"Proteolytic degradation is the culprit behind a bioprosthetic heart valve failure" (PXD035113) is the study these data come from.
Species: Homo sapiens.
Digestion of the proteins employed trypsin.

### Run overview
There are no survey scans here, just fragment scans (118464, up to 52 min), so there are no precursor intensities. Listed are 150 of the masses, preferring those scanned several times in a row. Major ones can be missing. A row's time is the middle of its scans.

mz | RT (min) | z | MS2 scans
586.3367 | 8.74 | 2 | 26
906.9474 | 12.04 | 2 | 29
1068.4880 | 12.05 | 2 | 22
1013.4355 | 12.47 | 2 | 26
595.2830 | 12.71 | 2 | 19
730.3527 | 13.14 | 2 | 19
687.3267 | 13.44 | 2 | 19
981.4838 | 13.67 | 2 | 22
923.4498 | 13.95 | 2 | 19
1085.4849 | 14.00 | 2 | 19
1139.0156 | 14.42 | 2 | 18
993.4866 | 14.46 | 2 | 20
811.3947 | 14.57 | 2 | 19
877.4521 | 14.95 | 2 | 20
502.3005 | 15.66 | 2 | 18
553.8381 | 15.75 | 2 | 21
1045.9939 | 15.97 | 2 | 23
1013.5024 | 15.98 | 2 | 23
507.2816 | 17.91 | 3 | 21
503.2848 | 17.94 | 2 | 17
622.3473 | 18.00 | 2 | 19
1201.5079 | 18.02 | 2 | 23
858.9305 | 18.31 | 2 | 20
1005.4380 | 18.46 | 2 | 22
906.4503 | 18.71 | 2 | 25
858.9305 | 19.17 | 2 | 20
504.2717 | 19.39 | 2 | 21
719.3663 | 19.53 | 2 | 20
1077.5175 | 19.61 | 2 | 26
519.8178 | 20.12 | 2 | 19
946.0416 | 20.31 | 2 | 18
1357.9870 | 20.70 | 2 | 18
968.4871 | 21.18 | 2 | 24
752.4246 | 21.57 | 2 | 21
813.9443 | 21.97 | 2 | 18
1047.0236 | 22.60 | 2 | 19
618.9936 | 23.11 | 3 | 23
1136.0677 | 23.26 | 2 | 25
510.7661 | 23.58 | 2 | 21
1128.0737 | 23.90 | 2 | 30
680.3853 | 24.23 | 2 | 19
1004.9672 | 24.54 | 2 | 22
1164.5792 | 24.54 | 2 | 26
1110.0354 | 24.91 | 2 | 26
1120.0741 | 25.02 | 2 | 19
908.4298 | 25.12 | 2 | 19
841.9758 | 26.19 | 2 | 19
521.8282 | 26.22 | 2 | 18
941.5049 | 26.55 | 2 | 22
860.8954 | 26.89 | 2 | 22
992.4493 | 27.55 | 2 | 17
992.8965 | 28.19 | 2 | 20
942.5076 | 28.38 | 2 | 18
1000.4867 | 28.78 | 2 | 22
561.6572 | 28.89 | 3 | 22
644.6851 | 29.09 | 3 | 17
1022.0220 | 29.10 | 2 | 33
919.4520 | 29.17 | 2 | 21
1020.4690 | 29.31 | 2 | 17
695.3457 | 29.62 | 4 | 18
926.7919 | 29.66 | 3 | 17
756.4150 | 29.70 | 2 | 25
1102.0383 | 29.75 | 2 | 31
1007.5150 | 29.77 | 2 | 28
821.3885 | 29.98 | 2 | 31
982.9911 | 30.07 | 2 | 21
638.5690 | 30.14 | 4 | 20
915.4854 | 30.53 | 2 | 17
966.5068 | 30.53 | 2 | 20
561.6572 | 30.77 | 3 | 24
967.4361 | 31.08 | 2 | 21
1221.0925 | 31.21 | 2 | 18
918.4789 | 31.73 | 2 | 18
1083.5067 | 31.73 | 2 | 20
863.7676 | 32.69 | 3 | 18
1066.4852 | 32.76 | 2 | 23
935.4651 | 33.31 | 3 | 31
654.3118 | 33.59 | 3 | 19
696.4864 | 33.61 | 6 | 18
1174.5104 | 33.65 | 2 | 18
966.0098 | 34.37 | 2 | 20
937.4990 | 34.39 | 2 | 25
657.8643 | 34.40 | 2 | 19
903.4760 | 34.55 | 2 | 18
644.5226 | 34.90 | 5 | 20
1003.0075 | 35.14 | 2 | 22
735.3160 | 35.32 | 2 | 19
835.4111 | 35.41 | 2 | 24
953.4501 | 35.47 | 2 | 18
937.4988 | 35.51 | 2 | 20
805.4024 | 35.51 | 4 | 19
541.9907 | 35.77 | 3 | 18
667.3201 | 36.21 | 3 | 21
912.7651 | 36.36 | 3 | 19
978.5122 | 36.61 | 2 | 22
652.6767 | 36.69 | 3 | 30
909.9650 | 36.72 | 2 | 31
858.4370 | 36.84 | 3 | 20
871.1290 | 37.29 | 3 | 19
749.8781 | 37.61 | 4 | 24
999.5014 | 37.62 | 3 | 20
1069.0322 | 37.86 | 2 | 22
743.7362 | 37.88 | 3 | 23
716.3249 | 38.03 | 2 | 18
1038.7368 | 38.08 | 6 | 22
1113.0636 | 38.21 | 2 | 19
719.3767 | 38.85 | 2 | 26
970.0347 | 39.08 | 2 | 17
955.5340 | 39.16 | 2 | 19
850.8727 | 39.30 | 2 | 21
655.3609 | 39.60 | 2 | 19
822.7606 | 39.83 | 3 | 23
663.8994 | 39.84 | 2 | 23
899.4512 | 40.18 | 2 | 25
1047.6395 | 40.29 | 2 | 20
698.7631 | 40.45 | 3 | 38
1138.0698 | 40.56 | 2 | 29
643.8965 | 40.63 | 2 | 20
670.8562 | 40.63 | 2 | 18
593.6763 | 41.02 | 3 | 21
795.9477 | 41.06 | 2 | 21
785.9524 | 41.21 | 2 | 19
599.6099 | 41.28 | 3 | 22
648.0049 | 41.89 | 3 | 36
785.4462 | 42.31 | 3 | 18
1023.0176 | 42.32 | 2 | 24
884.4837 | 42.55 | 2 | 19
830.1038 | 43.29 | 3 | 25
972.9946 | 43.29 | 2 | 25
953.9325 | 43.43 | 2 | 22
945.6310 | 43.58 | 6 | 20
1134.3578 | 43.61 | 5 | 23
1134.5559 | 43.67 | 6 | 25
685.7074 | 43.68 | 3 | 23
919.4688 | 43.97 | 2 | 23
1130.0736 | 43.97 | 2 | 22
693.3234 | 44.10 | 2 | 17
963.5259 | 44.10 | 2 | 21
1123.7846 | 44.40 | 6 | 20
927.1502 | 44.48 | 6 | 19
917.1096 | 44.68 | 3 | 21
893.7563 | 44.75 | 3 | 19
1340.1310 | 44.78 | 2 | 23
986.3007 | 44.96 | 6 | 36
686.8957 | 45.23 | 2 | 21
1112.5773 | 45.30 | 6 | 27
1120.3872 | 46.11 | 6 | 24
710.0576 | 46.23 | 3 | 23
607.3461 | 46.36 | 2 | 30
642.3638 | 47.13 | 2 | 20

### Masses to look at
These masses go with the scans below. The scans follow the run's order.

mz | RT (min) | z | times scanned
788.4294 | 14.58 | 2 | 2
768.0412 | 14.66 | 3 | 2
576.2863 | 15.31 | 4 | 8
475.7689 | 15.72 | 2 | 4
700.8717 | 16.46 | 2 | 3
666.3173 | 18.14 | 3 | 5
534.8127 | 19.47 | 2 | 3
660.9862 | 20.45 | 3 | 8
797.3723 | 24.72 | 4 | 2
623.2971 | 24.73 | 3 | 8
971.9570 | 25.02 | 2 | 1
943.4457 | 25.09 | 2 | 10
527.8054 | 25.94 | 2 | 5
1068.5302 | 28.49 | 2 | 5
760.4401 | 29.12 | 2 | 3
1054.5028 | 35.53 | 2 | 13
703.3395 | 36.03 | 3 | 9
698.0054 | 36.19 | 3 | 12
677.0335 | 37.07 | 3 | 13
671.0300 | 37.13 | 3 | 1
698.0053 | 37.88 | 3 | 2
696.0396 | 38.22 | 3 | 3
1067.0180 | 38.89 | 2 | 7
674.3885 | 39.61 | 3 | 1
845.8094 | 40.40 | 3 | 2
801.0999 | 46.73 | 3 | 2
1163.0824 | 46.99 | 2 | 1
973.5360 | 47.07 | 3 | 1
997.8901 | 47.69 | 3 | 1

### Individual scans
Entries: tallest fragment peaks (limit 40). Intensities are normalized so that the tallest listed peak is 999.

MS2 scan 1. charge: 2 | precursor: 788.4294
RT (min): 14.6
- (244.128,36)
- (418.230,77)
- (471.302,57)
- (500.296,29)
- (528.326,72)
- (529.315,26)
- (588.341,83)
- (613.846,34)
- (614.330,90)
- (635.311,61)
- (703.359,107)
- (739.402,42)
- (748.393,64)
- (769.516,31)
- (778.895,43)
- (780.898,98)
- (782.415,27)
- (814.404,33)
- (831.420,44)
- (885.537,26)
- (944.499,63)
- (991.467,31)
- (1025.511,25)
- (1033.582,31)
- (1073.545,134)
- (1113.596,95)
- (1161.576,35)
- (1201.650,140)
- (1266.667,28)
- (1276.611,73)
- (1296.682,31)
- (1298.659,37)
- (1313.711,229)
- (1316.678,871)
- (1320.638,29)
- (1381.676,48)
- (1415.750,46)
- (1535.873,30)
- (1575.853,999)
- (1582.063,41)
Marked peaks:
471.302 y(4)+
613.846 y(10)++
1113.596 y(9)+
1296.682 y(11)-NH3+
1313.711 y(11)+
1575.853 precursor+
Best hit: VYSLNDDLK(+57.02)PAKR
Match confidence: very weak
Close rivals: VYSLNDDLKPAK(+57.02)R [very weak]; VYSLND(+57.02)DLKPAKR [very weak]; VYSLNDD(+57.02)LKPAKR [very weak]
Same sequence; the site is what is uncertain.

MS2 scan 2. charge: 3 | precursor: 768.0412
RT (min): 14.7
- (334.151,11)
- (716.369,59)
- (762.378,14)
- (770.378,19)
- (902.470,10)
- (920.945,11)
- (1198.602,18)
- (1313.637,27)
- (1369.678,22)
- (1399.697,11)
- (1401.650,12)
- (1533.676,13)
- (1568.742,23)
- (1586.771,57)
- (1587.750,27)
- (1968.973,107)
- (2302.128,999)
Marked peaks:
716.369 y(7)+
762.378 precursor-NH3+++
902.470 y(9)+
920.945 y(17)++
1198.602 b(9)+
1313.637 b(10)+
1369.678 y(13)+
1568.742 b(13)-H2O+
1586.771 b(13)+
1968.973 y(18)+
2302.128 precursor+
Best hit: FWKDN(+0.98)LQHKDSSVPNTGTAR
Match confidence: moderate
Close rivals: FWKDNLQ(+0.98)HKDSSVPNTGTAR [very weak]
Same sequence; the site is what is uncertain.

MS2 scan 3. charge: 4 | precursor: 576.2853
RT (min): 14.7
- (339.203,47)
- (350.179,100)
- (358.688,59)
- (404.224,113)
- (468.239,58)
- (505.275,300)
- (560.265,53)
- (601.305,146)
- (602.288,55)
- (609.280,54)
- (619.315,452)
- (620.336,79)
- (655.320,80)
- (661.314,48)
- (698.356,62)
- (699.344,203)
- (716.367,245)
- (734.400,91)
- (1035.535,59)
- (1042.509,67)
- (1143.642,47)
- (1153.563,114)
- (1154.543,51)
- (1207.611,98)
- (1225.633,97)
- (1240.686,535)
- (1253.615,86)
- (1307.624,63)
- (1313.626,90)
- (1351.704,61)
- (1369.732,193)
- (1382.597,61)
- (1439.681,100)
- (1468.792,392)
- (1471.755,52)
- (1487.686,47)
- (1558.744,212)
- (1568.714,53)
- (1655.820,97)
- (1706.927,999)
Marked peaks:
358.688 y(7)++
404.224 y(4)+
505.275 y(5)+
601.305 y(6)-H2O+
602.288 y(6)-NH3+
619.315 y(6)+
698.356 y(7)-H2O+
699.344 y(7)-NH3+
716.367 y(7)+
1313.626 b(10)+
1487.686 b(12)+
Best hit: FWKDN(+0.98)LQHKDSSVPNTGTAR
Match confidence: weak
Close rivals: FWKDNLQ(+0.98)HKDSSVPNTGTAR [very weak]
Same sequence; the site is what is uncertain.

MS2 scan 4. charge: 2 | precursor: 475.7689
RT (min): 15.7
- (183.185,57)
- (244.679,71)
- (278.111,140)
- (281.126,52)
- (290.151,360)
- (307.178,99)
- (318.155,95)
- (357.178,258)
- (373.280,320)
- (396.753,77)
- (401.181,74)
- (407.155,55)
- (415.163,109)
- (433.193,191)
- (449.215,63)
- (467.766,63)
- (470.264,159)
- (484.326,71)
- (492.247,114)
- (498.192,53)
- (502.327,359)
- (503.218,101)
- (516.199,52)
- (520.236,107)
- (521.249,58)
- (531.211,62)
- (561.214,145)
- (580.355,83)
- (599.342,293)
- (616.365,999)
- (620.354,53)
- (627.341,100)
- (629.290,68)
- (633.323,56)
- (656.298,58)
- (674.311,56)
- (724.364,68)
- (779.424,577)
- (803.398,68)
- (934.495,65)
Marked peaks:
278.111 YN internal
307.178 a(2)+
357.178 NEL internal
373.280 y(3)+
407.155 YNE internal
449.215 b(3)+
502.327 y(4)+
520.236 YNEL internal
599.342 y(5)-NH3+
616.365 y(5)+
674.311 b(5)-NH3+
779.424 y(6)+
Best hit: K(+43.01)YNELLK
Match confidence: moderate
Close rivals: (+43.01)-KYNELLK [very weak]
Same sequence; the site is what is uncertain.

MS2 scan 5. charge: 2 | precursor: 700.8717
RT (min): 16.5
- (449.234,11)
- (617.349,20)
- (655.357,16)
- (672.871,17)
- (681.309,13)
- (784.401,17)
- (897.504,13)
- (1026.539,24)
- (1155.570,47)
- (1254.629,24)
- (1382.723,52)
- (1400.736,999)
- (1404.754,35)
Marked peaks:
617.349 y(5)+
655.357 b(5)+
784.401 b(6)+
1026.539 b(8)+
1155.570 b(9)+
1254.629 b(10)+
Best hit: RQLQEELEEVK
Match confidence: strong

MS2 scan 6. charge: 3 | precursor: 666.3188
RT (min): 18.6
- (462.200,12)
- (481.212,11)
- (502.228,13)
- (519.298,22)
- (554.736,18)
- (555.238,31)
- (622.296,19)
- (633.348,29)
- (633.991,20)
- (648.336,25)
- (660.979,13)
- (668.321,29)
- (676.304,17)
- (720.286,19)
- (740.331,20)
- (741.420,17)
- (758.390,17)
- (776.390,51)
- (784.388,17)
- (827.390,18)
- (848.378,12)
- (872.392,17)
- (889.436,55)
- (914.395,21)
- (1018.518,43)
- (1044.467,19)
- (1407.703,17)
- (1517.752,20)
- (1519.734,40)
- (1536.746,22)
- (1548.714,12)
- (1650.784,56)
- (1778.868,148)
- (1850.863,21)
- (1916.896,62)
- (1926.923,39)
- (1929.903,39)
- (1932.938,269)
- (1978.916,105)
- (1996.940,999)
Marked peaks:
462.200 b(4)+
481.212 b(8)-H2O++
519.298 y(4)+
554.736 b(9)++
648.336 y(5)+
720.286 b(6)+
758.390 y(6)-H2O+
776.390 y(6)+
784.388 b(7)-CH4SO+
848.378 b(7)+
1018.518 y(8)+
1044.467 b(9)-CH4SO+
1517.752 y(12)-H2O+
1650.784 y(13)+
1778.868 y(14)+
1850.863 b(15)+
1996.940 precursor+
Best hit: AM(+15.99)KDEEKMELQEMQLK
Match confidence: weak
Close rivals: AM(+15.99)KDEEKMEIQEMQLK [weak]
I/L variants: identical fragment masses.

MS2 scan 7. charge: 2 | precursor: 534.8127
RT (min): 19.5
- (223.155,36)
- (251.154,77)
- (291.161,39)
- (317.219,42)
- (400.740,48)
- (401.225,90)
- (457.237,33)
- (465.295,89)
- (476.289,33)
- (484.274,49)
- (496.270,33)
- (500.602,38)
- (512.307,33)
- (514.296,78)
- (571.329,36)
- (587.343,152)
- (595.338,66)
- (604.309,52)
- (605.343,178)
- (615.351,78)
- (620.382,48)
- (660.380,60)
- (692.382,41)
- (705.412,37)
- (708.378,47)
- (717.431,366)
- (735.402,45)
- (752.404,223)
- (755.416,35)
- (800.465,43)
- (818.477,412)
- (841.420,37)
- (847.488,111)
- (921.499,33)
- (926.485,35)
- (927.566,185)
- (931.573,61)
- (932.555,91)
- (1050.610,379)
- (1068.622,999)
Marked peaks:
223.155 a(2)+
251.154 b(2)+
317.219 y(3)+
400.740 y(8)-H2O++
401.225 y(8)-NH3++
571.329 PGVFIG internal
605.343 b(6)+
620.382 y(6)+
717.431 y(7)+
752.404 b(7)+
800.465 y(8)-H2O+
818.477 y(8)+
847.488 b(8)-H2O+
931.573 y(9)+
1068.622 precursor+
Best hit: HLTPGVFIGK
Match confidence: very strong

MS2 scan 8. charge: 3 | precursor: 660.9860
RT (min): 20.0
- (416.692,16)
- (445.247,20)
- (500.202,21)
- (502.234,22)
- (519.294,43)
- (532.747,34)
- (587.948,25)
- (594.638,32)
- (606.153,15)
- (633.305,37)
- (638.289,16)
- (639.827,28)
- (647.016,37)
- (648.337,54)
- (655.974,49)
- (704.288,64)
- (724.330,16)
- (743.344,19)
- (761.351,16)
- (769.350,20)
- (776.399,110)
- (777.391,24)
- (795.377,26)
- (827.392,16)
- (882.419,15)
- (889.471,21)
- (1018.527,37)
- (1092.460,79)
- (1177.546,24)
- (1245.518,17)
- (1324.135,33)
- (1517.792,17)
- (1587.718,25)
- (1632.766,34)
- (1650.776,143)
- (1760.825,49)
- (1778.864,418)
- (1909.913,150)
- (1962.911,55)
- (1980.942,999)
Marked peaks:
416.692 b(7)++
445.247 y(7)++
502.234 MELQ internal
519.294 y(4)+
648.337 y(5)+
704.288 b(6)+
776.399 y(6)+
889.471 y(7)+
1018.527 y(8)+
1092.460 b(9)+
1632.766 y(13)-H2O+
1650.776 y(13)+
1760.825 y(14)-H2O+
1778.864 y(14)+
1909.913 y(15)+
1980.942 precursor+
Best hit: AMKDEEKMELQEMQLK
Match confidence: weak
Close rivals: AMKDEEKMEIQEMQLK [weak]
I/L variants: identical fragment masses.

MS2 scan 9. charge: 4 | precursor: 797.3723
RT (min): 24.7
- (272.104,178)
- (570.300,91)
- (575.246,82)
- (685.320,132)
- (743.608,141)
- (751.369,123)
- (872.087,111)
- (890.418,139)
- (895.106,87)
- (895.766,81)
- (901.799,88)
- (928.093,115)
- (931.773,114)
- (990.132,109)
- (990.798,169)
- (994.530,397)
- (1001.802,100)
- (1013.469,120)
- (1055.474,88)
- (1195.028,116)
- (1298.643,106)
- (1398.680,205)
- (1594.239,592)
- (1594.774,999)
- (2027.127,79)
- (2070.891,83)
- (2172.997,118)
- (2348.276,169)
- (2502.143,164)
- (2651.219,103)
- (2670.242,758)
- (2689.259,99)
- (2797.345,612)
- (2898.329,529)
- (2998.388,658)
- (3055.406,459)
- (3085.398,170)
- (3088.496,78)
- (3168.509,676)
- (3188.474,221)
Marked peaks:
570.300 y(5)+
685.320 y(6)+
994.530 y(9)+
1195.028 b(23)++
1398.680 y(13)+
2502.143 b(24)+
2998.388 y(28)+
3085.398 y(29)+
Best hit: TSGMQFCVKM(+15.99)SAVEGICTSESPVIDHQGTK
Match confidence: very weak
Close rivals: TSGM(+15.99)QFCVKMSAVEGICTSESPVIDHQGTK [very weak]
Same sequence; the site is what is uncertain.

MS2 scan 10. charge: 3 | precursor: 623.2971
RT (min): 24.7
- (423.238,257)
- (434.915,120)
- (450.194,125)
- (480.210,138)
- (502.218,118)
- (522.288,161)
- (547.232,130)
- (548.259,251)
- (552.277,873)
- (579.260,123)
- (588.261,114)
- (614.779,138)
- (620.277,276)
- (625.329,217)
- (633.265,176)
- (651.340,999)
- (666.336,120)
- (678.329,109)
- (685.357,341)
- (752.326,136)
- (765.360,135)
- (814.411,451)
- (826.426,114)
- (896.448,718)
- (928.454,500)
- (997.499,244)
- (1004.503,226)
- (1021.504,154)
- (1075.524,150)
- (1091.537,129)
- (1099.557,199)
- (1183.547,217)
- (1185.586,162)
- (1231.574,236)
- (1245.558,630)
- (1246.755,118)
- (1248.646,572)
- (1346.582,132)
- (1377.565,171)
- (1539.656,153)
Marked peaks:
522.288 y(4)+
685.357 y(5)+
752.326 b(6)-H2O+
896.448 y(8)+
997.499 y(9)+
1183.547 b(11)+
1185.586 y(11)+
1346.582 b(12)+
Best hit: YKEDFSTTGT(-18.01)AYFEVK
Match confidence: very weak

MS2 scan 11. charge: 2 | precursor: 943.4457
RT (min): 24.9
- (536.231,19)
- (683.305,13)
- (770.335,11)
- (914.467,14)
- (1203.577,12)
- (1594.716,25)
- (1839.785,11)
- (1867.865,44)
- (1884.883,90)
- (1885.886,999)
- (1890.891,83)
Marked peaks:
536.231 b(4)+
683.305 b(5)+
770.335 b(6)+
914.467 y(8)+
1203.577 y(11)+
1594.716 y(14)+
1885.886 precursor+
Best hit: YKEDFSTTGTAYFEVK
Match confidence: strong

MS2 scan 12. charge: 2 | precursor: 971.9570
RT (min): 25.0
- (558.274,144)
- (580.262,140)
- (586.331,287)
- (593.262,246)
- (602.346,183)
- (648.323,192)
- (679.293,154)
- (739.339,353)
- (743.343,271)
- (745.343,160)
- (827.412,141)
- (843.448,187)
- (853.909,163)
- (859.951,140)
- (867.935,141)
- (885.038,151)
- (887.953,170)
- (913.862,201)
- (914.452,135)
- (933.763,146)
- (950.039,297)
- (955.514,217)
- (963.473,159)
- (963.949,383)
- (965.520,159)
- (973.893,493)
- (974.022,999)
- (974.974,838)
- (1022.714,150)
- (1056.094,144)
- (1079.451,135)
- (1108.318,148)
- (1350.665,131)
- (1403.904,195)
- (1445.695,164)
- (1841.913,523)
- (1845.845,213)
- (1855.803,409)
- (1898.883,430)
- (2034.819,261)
Marked peaks:
593.262 b(4)+
914.452 y(8)+
1350.665 y(12)+
Best hit: (+57.02)-YKEDFSTTGTAYFEVK
Match confidence: very weak
Close rivals: YK(+57.02)EDFSTTGTAYFEVK [very weak]; YKED(+57.02)FSTTGTAYFEVK [very weak]; YKE(+57.02)DFSTTGTAYFEVK [very weak]
Same sequence; the site is what is uncertain.

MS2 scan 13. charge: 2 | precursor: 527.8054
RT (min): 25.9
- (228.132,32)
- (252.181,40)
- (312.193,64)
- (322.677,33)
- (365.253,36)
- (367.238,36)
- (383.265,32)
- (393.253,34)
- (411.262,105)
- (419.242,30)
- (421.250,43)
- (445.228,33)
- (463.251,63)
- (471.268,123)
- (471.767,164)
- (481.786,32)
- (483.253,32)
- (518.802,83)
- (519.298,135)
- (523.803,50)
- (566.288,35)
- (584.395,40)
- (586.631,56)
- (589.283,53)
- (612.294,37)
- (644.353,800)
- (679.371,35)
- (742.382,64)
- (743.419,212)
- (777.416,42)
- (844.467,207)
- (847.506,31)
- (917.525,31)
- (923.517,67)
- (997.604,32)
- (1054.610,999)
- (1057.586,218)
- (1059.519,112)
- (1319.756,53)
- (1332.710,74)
Marked peaks: -
Best hit: unidentified

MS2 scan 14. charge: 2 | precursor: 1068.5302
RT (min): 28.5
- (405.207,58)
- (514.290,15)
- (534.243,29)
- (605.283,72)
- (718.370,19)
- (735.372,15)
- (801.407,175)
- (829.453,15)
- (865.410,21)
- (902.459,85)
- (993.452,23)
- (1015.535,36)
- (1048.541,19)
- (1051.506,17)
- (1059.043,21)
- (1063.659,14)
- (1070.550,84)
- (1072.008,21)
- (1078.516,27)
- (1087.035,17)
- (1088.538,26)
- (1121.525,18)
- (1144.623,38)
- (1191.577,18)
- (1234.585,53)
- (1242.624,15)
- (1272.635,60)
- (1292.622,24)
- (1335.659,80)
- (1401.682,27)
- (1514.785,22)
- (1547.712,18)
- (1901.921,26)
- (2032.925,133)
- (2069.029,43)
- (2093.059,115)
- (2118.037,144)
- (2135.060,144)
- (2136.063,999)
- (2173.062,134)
Marked peaks:
405.207 y(3)+
534.243 y(4)+
605.283 y(5)+
735.372 b(6)+
801.407 y(7)+
902.459 y(8)+
993.452 b(8)+
1015.535 y(9)+
1121.525 b(9)+
1234.585 b(10)+
1272.635 y(11)+
1335.659 b(11)+
1401.682 y(12)+
1514.785 y(13)+
Best hit: (+43.01)-AYKSELEEQLTPVAEETR
Match confidence: weak
Close rivals: AYK(+43.01)SELEEQLTPVAEETR [weak]
Same sequence; the site is what is uncertain.

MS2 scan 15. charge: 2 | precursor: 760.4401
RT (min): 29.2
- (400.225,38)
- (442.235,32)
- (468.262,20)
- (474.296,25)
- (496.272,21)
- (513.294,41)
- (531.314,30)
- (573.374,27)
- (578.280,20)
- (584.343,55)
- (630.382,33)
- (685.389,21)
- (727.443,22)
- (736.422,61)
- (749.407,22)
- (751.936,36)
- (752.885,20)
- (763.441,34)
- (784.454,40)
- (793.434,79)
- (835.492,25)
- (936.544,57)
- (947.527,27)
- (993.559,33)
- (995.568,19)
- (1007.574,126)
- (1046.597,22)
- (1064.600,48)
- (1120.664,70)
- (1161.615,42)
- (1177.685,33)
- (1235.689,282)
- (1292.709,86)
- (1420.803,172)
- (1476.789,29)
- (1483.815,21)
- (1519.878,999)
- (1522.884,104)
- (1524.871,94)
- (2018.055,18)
Marked peaks:
400.225 b(3)+
474.296 y(4)+
496.272 b(4)-NH3+
513.294 b(4)+
584.343 b(5)+
685.389 b(6)+
736.422 y(6)+
751.936 precursor-NH3++
784.454 b(7)+
835.492 y(7)+
936.544 y(8)+
947.527 b(8)+
1007.574 y(9)+
1046.597 b(9)+
1120.664 y(10)+
1161.615 b(10)+
1235.689 y(11)+
1420.803 y(12)+
1519.878 precursor+
Best hit: VK(+57.02)DLATVYVDVLK
Match confidence: weak
Close rivals: (+57.02)-VKDLATVYVDVLK [very weak]; VKD(+57.02)LATVYVDVLK [very weak]
Same sequence; the site is what is uncertain.

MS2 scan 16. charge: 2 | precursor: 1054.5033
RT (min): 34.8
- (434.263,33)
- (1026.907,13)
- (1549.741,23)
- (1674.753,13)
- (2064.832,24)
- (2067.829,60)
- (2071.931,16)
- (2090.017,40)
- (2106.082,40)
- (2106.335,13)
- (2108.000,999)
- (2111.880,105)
Marked peaks:
434.263 y(4)+
1549.741 y(13)+
1674.753 b(14)+
2108.000 precursor+
Best hit: GWVTDGFSSLKDYW(+31.99)STVK
Match confidence: very weak

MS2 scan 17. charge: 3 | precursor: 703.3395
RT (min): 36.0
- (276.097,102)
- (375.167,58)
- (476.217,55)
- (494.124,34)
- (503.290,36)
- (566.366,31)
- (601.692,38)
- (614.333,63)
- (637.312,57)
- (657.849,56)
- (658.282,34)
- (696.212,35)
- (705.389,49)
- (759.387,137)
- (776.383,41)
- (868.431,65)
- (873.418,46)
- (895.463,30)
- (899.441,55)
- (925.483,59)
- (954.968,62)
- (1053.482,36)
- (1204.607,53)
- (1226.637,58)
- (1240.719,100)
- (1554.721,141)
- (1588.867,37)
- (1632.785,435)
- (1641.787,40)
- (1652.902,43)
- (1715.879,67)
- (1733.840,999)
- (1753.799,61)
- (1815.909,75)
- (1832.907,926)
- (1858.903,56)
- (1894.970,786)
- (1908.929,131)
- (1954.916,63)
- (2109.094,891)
Marked peaks:
276.097 b(2)+
375.167 b(3)+
476.217 b(4)+
759.387 y(13)++
1226.637 y(10)+
1632.785 y(14)+
1733.840 y(15)+
1815.909 y(16)-NH3+
1832.907 y(16)+
Best hit: GW(+31.99)VTDGFSSLKDYWSTVK
Match confidence: weak

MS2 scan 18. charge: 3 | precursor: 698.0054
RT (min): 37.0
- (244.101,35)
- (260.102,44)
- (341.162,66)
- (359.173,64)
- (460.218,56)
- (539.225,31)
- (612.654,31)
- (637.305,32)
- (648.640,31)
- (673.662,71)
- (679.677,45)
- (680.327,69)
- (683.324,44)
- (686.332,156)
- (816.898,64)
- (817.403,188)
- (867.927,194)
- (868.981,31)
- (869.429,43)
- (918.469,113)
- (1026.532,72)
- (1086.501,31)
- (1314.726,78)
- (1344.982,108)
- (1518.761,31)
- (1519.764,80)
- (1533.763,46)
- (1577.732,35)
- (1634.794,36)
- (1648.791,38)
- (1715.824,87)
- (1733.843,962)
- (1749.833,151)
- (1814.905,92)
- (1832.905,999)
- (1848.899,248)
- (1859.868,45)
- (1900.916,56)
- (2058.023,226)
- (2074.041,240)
Marked peaks:
260.102 b(2)+
341.162 b(3)-H2O+
359.173 b(3)+
460.218 b(4)+
816.898 y(14)++
1026.532 y(8)+
1715.824 y(15)-H2O+
1733.843 y(15)+
1814.905 y(16)-H2O+
1832.905 y(16)+
Best hit: GW(+15.99)VTDGFSSLKDYWSTVK
Match confidence: weak

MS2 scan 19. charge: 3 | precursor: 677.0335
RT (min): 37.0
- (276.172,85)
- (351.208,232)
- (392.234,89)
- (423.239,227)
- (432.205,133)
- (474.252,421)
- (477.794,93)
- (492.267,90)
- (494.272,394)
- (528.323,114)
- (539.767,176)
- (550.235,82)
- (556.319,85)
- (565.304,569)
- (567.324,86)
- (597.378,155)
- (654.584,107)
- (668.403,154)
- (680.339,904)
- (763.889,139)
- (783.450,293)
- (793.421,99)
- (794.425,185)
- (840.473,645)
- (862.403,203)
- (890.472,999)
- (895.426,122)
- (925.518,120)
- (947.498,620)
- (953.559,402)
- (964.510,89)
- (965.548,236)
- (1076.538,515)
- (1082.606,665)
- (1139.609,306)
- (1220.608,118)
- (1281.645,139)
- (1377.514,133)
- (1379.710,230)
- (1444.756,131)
Marked peaks:
276.172 y(2)+
392.234 b(6)++
423.239 y(3)+
474.252 y(9)++
494.272 y(4)+
565.304 y(5)+
597.378 b(5)+
680.339 y(6)+
783.450 b(6)+
793.421 y(7)+
840.473 b(7)+
890.472 y(8)+
947.498 y(9)+
953.559 b(8)+
1076.538 y(10)+
1082.606 b(9)+
1139.609 b(10)+
Best hit: LIRDVWGIEGPIDAAFTR
Match confidence: very strong

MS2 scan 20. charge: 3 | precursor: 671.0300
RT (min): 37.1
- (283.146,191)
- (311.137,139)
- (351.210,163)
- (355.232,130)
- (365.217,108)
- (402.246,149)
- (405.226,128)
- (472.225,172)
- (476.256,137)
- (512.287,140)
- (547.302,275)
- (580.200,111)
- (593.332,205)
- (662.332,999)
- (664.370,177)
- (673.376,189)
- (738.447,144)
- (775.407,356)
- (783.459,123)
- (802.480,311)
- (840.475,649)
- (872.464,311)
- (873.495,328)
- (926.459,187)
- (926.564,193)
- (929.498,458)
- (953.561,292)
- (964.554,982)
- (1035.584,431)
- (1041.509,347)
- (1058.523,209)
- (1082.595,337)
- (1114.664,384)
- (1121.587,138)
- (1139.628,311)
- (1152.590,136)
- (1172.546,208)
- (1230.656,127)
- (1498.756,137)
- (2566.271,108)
Relative to scan 19, this peptide measures about 18.01 Da lighter. The peaks in common include scan 19's b(6)+, b(7)+, b(8)+, b(9)+ and b(10)+. Shifted by that mass: scan 19's y(3)+ to 405.226, y(4)+ to 476.256, y(5)+ to 547.302, y(6)+ to 662.332, y(7)+ to 775.407.
Marked peaks:
405.226 y(3)+
476.256 y(4)+
547.302 y(5)+
662.332 y(6)+
775.407 y(7)+
783.459 b(6)+
840.475 b(7)+
872.464 y(8)+
929.498 y(9)+
953.561 b(8)+
1041.509 y(10)-NH3+
1058.523 y(10)+
1082.595 b(9)+
1139.628 b(10)+
Best hit: LIRDVWGIEGPIDAAFT(-18.01)R
Match confidence: strong

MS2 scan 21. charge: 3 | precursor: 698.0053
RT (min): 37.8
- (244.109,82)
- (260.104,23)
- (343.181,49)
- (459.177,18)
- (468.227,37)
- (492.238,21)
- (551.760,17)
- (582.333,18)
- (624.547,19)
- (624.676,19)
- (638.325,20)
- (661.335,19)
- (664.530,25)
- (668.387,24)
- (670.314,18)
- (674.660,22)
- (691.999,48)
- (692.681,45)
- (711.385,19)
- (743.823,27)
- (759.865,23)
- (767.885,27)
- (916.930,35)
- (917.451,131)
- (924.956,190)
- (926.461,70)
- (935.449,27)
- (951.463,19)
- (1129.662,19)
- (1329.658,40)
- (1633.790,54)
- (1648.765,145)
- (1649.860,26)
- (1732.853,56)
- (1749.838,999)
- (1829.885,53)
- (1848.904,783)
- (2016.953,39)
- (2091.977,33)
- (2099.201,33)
Marked peaks:
244.109 b(2)+
343.181 b(3)+
691.999 precursor-H2O+++
924.956 y(16)++
1329.658 y(11)+
1749.838 y(15)+
1848.904 y(16)+
2016.953 y(17)-H2O+
Best hit: GWVTDGFSSLKDYW(+15.99)STVK
Match confidence: very weak

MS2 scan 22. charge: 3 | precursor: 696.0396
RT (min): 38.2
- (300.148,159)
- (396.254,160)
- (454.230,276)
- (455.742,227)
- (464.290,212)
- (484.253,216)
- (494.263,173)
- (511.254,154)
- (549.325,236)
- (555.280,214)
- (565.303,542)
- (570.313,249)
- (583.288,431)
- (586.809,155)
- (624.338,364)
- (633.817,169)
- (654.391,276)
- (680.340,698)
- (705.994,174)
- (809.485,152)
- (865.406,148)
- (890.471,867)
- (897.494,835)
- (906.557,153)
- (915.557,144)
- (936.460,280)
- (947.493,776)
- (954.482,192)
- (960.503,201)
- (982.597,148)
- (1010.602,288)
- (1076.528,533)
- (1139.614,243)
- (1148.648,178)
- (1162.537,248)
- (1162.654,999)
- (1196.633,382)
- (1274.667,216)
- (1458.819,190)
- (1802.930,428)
Marked peaks:
494.263 y(4)+
565.303 y(5)+
570.313 b(9)++
586.809 y(11)-NH3++
654.391 b(5)+
680.340 y(6)+
890.471 y(8)+
897.494 b(7)+
947.493 y(9)+
1076.528 y(10)+
1139.614 b(9)+
1196.633 b(10)+
1802.930 y(16)+
Best hit: (+57.02)-LIRDVWGIEGPIDAAFTR
Match confidence: very weak
Close rivals: LIRD(+57.02)VWGIEGPIDAAFTR [very weak]
Same sequence; the site is what is uncertain.

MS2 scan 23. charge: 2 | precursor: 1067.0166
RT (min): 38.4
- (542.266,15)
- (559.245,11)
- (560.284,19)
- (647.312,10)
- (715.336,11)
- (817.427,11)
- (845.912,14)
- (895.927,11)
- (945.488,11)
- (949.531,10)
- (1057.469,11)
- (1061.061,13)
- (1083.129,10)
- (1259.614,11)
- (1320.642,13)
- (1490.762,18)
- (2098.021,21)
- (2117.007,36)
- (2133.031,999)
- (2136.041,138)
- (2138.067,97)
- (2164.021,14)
Marked peaks:
559.245 b(5)+
895.927 y(15)++
2133.031 precursor+
Best hit: GWVTDGFSSLK(+57.02)DYWSTVK
Match confidence: very weak
Close rivals: GWVTDGFSSLKD(+57.02)YWSTVK [very weak]
Same sequence; the site is what is uncertain.

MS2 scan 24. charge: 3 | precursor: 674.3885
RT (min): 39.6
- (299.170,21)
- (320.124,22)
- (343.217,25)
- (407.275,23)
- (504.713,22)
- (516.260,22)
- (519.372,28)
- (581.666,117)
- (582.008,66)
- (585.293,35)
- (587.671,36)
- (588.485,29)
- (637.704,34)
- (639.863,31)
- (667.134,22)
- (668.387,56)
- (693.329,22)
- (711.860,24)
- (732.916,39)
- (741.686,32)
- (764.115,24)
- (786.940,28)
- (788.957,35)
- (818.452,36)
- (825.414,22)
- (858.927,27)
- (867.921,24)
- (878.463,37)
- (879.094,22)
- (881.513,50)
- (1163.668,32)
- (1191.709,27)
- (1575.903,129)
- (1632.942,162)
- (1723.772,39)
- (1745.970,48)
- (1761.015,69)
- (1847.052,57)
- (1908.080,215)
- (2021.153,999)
Marked peaks: -
Best hit: unidentified

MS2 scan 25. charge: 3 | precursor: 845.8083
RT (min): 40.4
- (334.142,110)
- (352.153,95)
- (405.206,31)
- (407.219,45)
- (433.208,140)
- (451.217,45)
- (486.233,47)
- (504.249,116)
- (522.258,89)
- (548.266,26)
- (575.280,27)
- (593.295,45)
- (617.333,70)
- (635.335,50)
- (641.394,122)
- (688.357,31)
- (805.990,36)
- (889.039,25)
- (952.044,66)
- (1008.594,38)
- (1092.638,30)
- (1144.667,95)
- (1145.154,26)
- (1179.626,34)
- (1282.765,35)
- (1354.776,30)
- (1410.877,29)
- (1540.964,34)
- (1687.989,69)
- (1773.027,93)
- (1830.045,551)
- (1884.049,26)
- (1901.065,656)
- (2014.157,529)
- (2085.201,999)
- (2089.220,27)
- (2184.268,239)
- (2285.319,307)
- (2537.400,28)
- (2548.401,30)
Marked peaks:
334.142 b(3)-H2O+
352.153 b(3)+
433.208 b(4)-H2O+
451.217 b(4)+
504.249 b(5)-H2O+
522.258 b(5)+
617.333 b(6)-H2O+
635.335 b(6)+
641.394 y(6)+
688.357 b(7)-H2O+
1092.638 y(21)++
1354.776 y(12)+
1773.027 y(16)+
1830.045 y(17)+
1884.049 y(18)-NH3+
1901.065 y(18)+
2014.157 y(19)+
2085.201 y(20)+
2184.268 y(21)+
2285.319 y(22)+
Best hit: SYTVAIAGYALAQMGRLKGPLLNK
Match confidence: strong

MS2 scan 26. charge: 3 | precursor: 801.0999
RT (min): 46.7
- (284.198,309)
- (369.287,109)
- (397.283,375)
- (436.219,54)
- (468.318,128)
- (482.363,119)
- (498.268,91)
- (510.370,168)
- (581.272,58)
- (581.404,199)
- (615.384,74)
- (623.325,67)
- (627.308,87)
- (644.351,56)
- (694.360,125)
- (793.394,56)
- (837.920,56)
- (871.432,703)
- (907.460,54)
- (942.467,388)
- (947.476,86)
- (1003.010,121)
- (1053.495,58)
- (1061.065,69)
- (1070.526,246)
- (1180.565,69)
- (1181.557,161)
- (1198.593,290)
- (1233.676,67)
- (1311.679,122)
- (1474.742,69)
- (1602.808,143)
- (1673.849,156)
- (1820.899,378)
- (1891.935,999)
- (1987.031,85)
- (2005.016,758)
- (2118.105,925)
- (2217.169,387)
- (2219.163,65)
Marked peaks:
284.198 b(3)+
369.287 a(4)+
397.283 b(4)+
510.370 b(5)+
581.404 b(6)+
1003.010 y(18)++
1820.899 y(16)+
1891.935 y(17)+
1987.031 y(18)-H2O+
2005.016 y(18)+
2118.105 y(19)+
2217.169 y(20)+
Best hit: ALVILAKGAEEM(+15.99)ETVIPVDVMR(+0.98)
Match confidence: very weak
Close rivals: ALVILAKGAEEMETVIPVDVM(+15.99)R(+0.98) [very weak]
Same sequence; the site is what is uncertain.

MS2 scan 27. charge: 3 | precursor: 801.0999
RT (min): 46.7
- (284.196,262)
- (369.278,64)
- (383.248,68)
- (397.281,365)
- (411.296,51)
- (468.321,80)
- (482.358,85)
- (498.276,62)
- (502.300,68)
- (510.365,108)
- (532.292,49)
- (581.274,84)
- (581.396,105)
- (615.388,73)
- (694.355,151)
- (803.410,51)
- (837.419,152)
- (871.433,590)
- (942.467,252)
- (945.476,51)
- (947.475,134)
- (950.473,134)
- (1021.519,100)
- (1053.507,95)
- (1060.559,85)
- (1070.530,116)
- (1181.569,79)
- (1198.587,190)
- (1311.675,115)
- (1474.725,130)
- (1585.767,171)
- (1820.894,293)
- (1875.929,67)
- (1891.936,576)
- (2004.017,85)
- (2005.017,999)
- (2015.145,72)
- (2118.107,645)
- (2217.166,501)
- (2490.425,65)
Marked peaks: -
Best hit: no peptide assigned

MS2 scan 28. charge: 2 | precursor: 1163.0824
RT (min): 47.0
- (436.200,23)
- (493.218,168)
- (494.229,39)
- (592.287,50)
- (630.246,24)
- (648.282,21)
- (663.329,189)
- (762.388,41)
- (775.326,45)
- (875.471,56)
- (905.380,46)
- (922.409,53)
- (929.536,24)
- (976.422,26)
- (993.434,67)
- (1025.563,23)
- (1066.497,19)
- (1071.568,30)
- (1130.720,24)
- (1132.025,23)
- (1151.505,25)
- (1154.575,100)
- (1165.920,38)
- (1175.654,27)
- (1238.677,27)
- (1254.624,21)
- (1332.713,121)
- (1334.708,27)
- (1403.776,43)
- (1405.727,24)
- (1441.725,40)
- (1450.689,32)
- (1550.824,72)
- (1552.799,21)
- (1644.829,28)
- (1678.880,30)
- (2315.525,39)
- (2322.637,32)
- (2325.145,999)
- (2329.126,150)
Marked peaks:
436.200 y(4)+
493.218 y(5)+
592.287 y(6)+
630.246 b(6)-NH3+
663.329 y(7)+
762.388 y(8)+
775.326 b(7)+
875.471 y(9)+
905.380 b(8)-NH3+
922.409 b(8)+
976.422 b(9)-NH3+
993.434 b(9)+
1151.505 b(11)+
1154.575 precursor-NH3++
1332.713 y(13)+
1450.689 b(13)+
1550.824 y(15)+
1644.829 b(15)-H2O+
1678.880 y(16)+
2325.145 precursor+
Best hit: ANFDAQQFAGTWLLVAVGSACR
Match confidence: very strong

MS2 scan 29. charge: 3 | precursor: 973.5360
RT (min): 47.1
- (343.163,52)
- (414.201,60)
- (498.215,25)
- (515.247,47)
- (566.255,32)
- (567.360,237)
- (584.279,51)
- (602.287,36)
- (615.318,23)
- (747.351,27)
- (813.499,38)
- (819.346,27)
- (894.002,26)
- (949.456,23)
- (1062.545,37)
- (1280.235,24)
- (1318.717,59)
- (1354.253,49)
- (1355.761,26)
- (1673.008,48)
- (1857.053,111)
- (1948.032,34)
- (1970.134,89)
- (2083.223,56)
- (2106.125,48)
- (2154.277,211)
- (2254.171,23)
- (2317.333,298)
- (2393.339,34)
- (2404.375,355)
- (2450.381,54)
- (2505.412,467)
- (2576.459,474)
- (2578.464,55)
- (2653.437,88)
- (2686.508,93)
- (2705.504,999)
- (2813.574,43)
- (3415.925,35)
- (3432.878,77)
Marked peaks:
343.163 b(3)+
414.201 b(4)+
498.215 b(5)-NH3+
515.247 b(5)+
567.360 y(5)+
584.279 b(6)-H2O+
602.287 b(6)+
813.499 y(7)+
819.346 b(8)-NH3+
949.456 b(9)+
1062.545 b(10)+
1280.235 y(23)-NH3++
1318.717 y(11)+
1857.053 y(16)+
1970.134 y(17)+
2083.223 y(18)+
2106.125 b(19)+
2154.277 y(19)+
2317.333 y(20)+
2404.375 y(21)+
2505.412 y(22)+
2576.459 y(23)+
2705.504 y(24)+
Best hit: NVEATSYALLALLQLKDFDFVPPVVR
Match confidence: strong

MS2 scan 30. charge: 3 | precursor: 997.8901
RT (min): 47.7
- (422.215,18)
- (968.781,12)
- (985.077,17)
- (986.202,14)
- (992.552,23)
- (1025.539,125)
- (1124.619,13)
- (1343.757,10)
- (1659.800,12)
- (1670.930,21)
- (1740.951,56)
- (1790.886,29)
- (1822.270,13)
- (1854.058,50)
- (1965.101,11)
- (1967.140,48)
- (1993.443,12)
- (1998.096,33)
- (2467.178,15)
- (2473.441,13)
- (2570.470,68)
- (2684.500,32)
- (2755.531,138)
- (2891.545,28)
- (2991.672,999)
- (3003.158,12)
Marked peaks:
422.215 b(4)+
1025.539 y(9)+
1343.757 b(25)-H2O++
1740.951 b(16)+
1854.058 b(17)+
1967.140 b(18)+
2473.441 y(22)+
2570.470 y(23)+
2684.500 y(24)+
2755.531 y(25)+
2991.672 precursor+
Best hit: VHANPLLIDVVTYLVALIPEPSAQQLR + a sodium ion in place of a proton (+21.982 Da) (site open)
Match confidence: weak

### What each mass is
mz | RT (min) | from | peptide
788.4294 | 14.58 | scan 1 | VYSLNDDLK(+57.02)PAKR (only a guess)
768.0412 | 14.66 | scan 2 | FWKDN(+0.98)LQHKDSSVPNTGTAR (site uncertain)
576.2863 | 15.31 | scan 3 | FWKDN(+0.98)LQHKDSSVPNTGTAR (site uncertain)
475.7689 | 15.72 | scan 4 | K(+43.01)YNELLK (site uncertain)
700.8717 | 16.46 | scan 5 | RQLQEELEEVK
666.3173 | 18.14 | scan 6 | AM(+15.99)KDEEKMELQEMQLK (I or L uncertain)
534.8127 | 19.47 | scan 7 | HLTPGVFIGK
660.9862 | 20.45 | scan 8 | AMKDEEKMELQEMQLK (I or L uncertain)
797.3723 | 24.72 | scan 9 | TSGMQFCVKM(+15.99)SAVEGICTSESPVIDHQGTK (only a guess)
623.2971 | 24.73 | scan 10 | YKEDFSTTGT(-18.01)AYFEVK (only a guess)
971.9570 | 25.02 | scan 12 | (+57.02)-YKEDFSTTGTAYFEVK (only a guess)
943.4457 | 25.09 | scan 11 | YKEDFSTTGTAYFEVK
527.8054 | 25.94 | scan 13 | not assigned
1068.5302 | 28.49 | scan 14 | (+43.01)-AYKSELEEQLTPVAEETR (site uncertain)
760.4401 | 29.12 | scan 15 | VK(+57.02)DLATVYVDVLK (only a guess)
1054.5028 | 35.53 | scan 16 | GWVTDGFSSLKDYW(+31.99)STVK (only a guess)
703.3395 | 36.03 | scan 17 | GW(+31.99)VTDGFSSLKDYWSTVK (only a guess)
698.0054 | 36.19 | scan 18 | GW(+15.99)VTDGFSSLKDYWSTVK (only a guess)
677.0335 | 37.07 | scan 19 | LIRDVWGIEGPIDAAFTR
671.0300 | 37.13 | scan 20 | LIRDVWGIEGPIDAAFT(-18.01)R
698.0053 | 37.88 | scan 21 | GWVTDGFSSLKDYW(+15.99)STVK (only a guess)
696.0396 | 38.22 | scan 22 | (+57.02)-LIRDVWGIEGPIDAAFTR (only a guess)
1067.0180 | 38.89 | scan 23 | GWVTDGFSSLK(+57.02)DYWSTVK (only a guess)
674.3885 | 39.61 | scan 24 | not assigned
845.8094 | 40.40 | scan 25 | SYTVAIAGYALAQMGRLKGPLLNK
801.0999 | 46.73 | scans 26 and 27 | ALVILAKGAEEM(+15.99)ETVIPVDVMR(+0.98) (only a guess)
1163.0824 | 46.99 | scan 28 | ANFDAQQFAGTWLLVAVGSACR
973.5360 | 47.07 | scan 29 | NVEATSYALLALLQLKDFDFVPPVVR
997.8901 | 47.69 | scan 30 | VHANPLLIDVVTYLVALIPEPSAQQLR with a sodium ion in place of a proton (+21.982 Da) (unlocalised) (only a guess)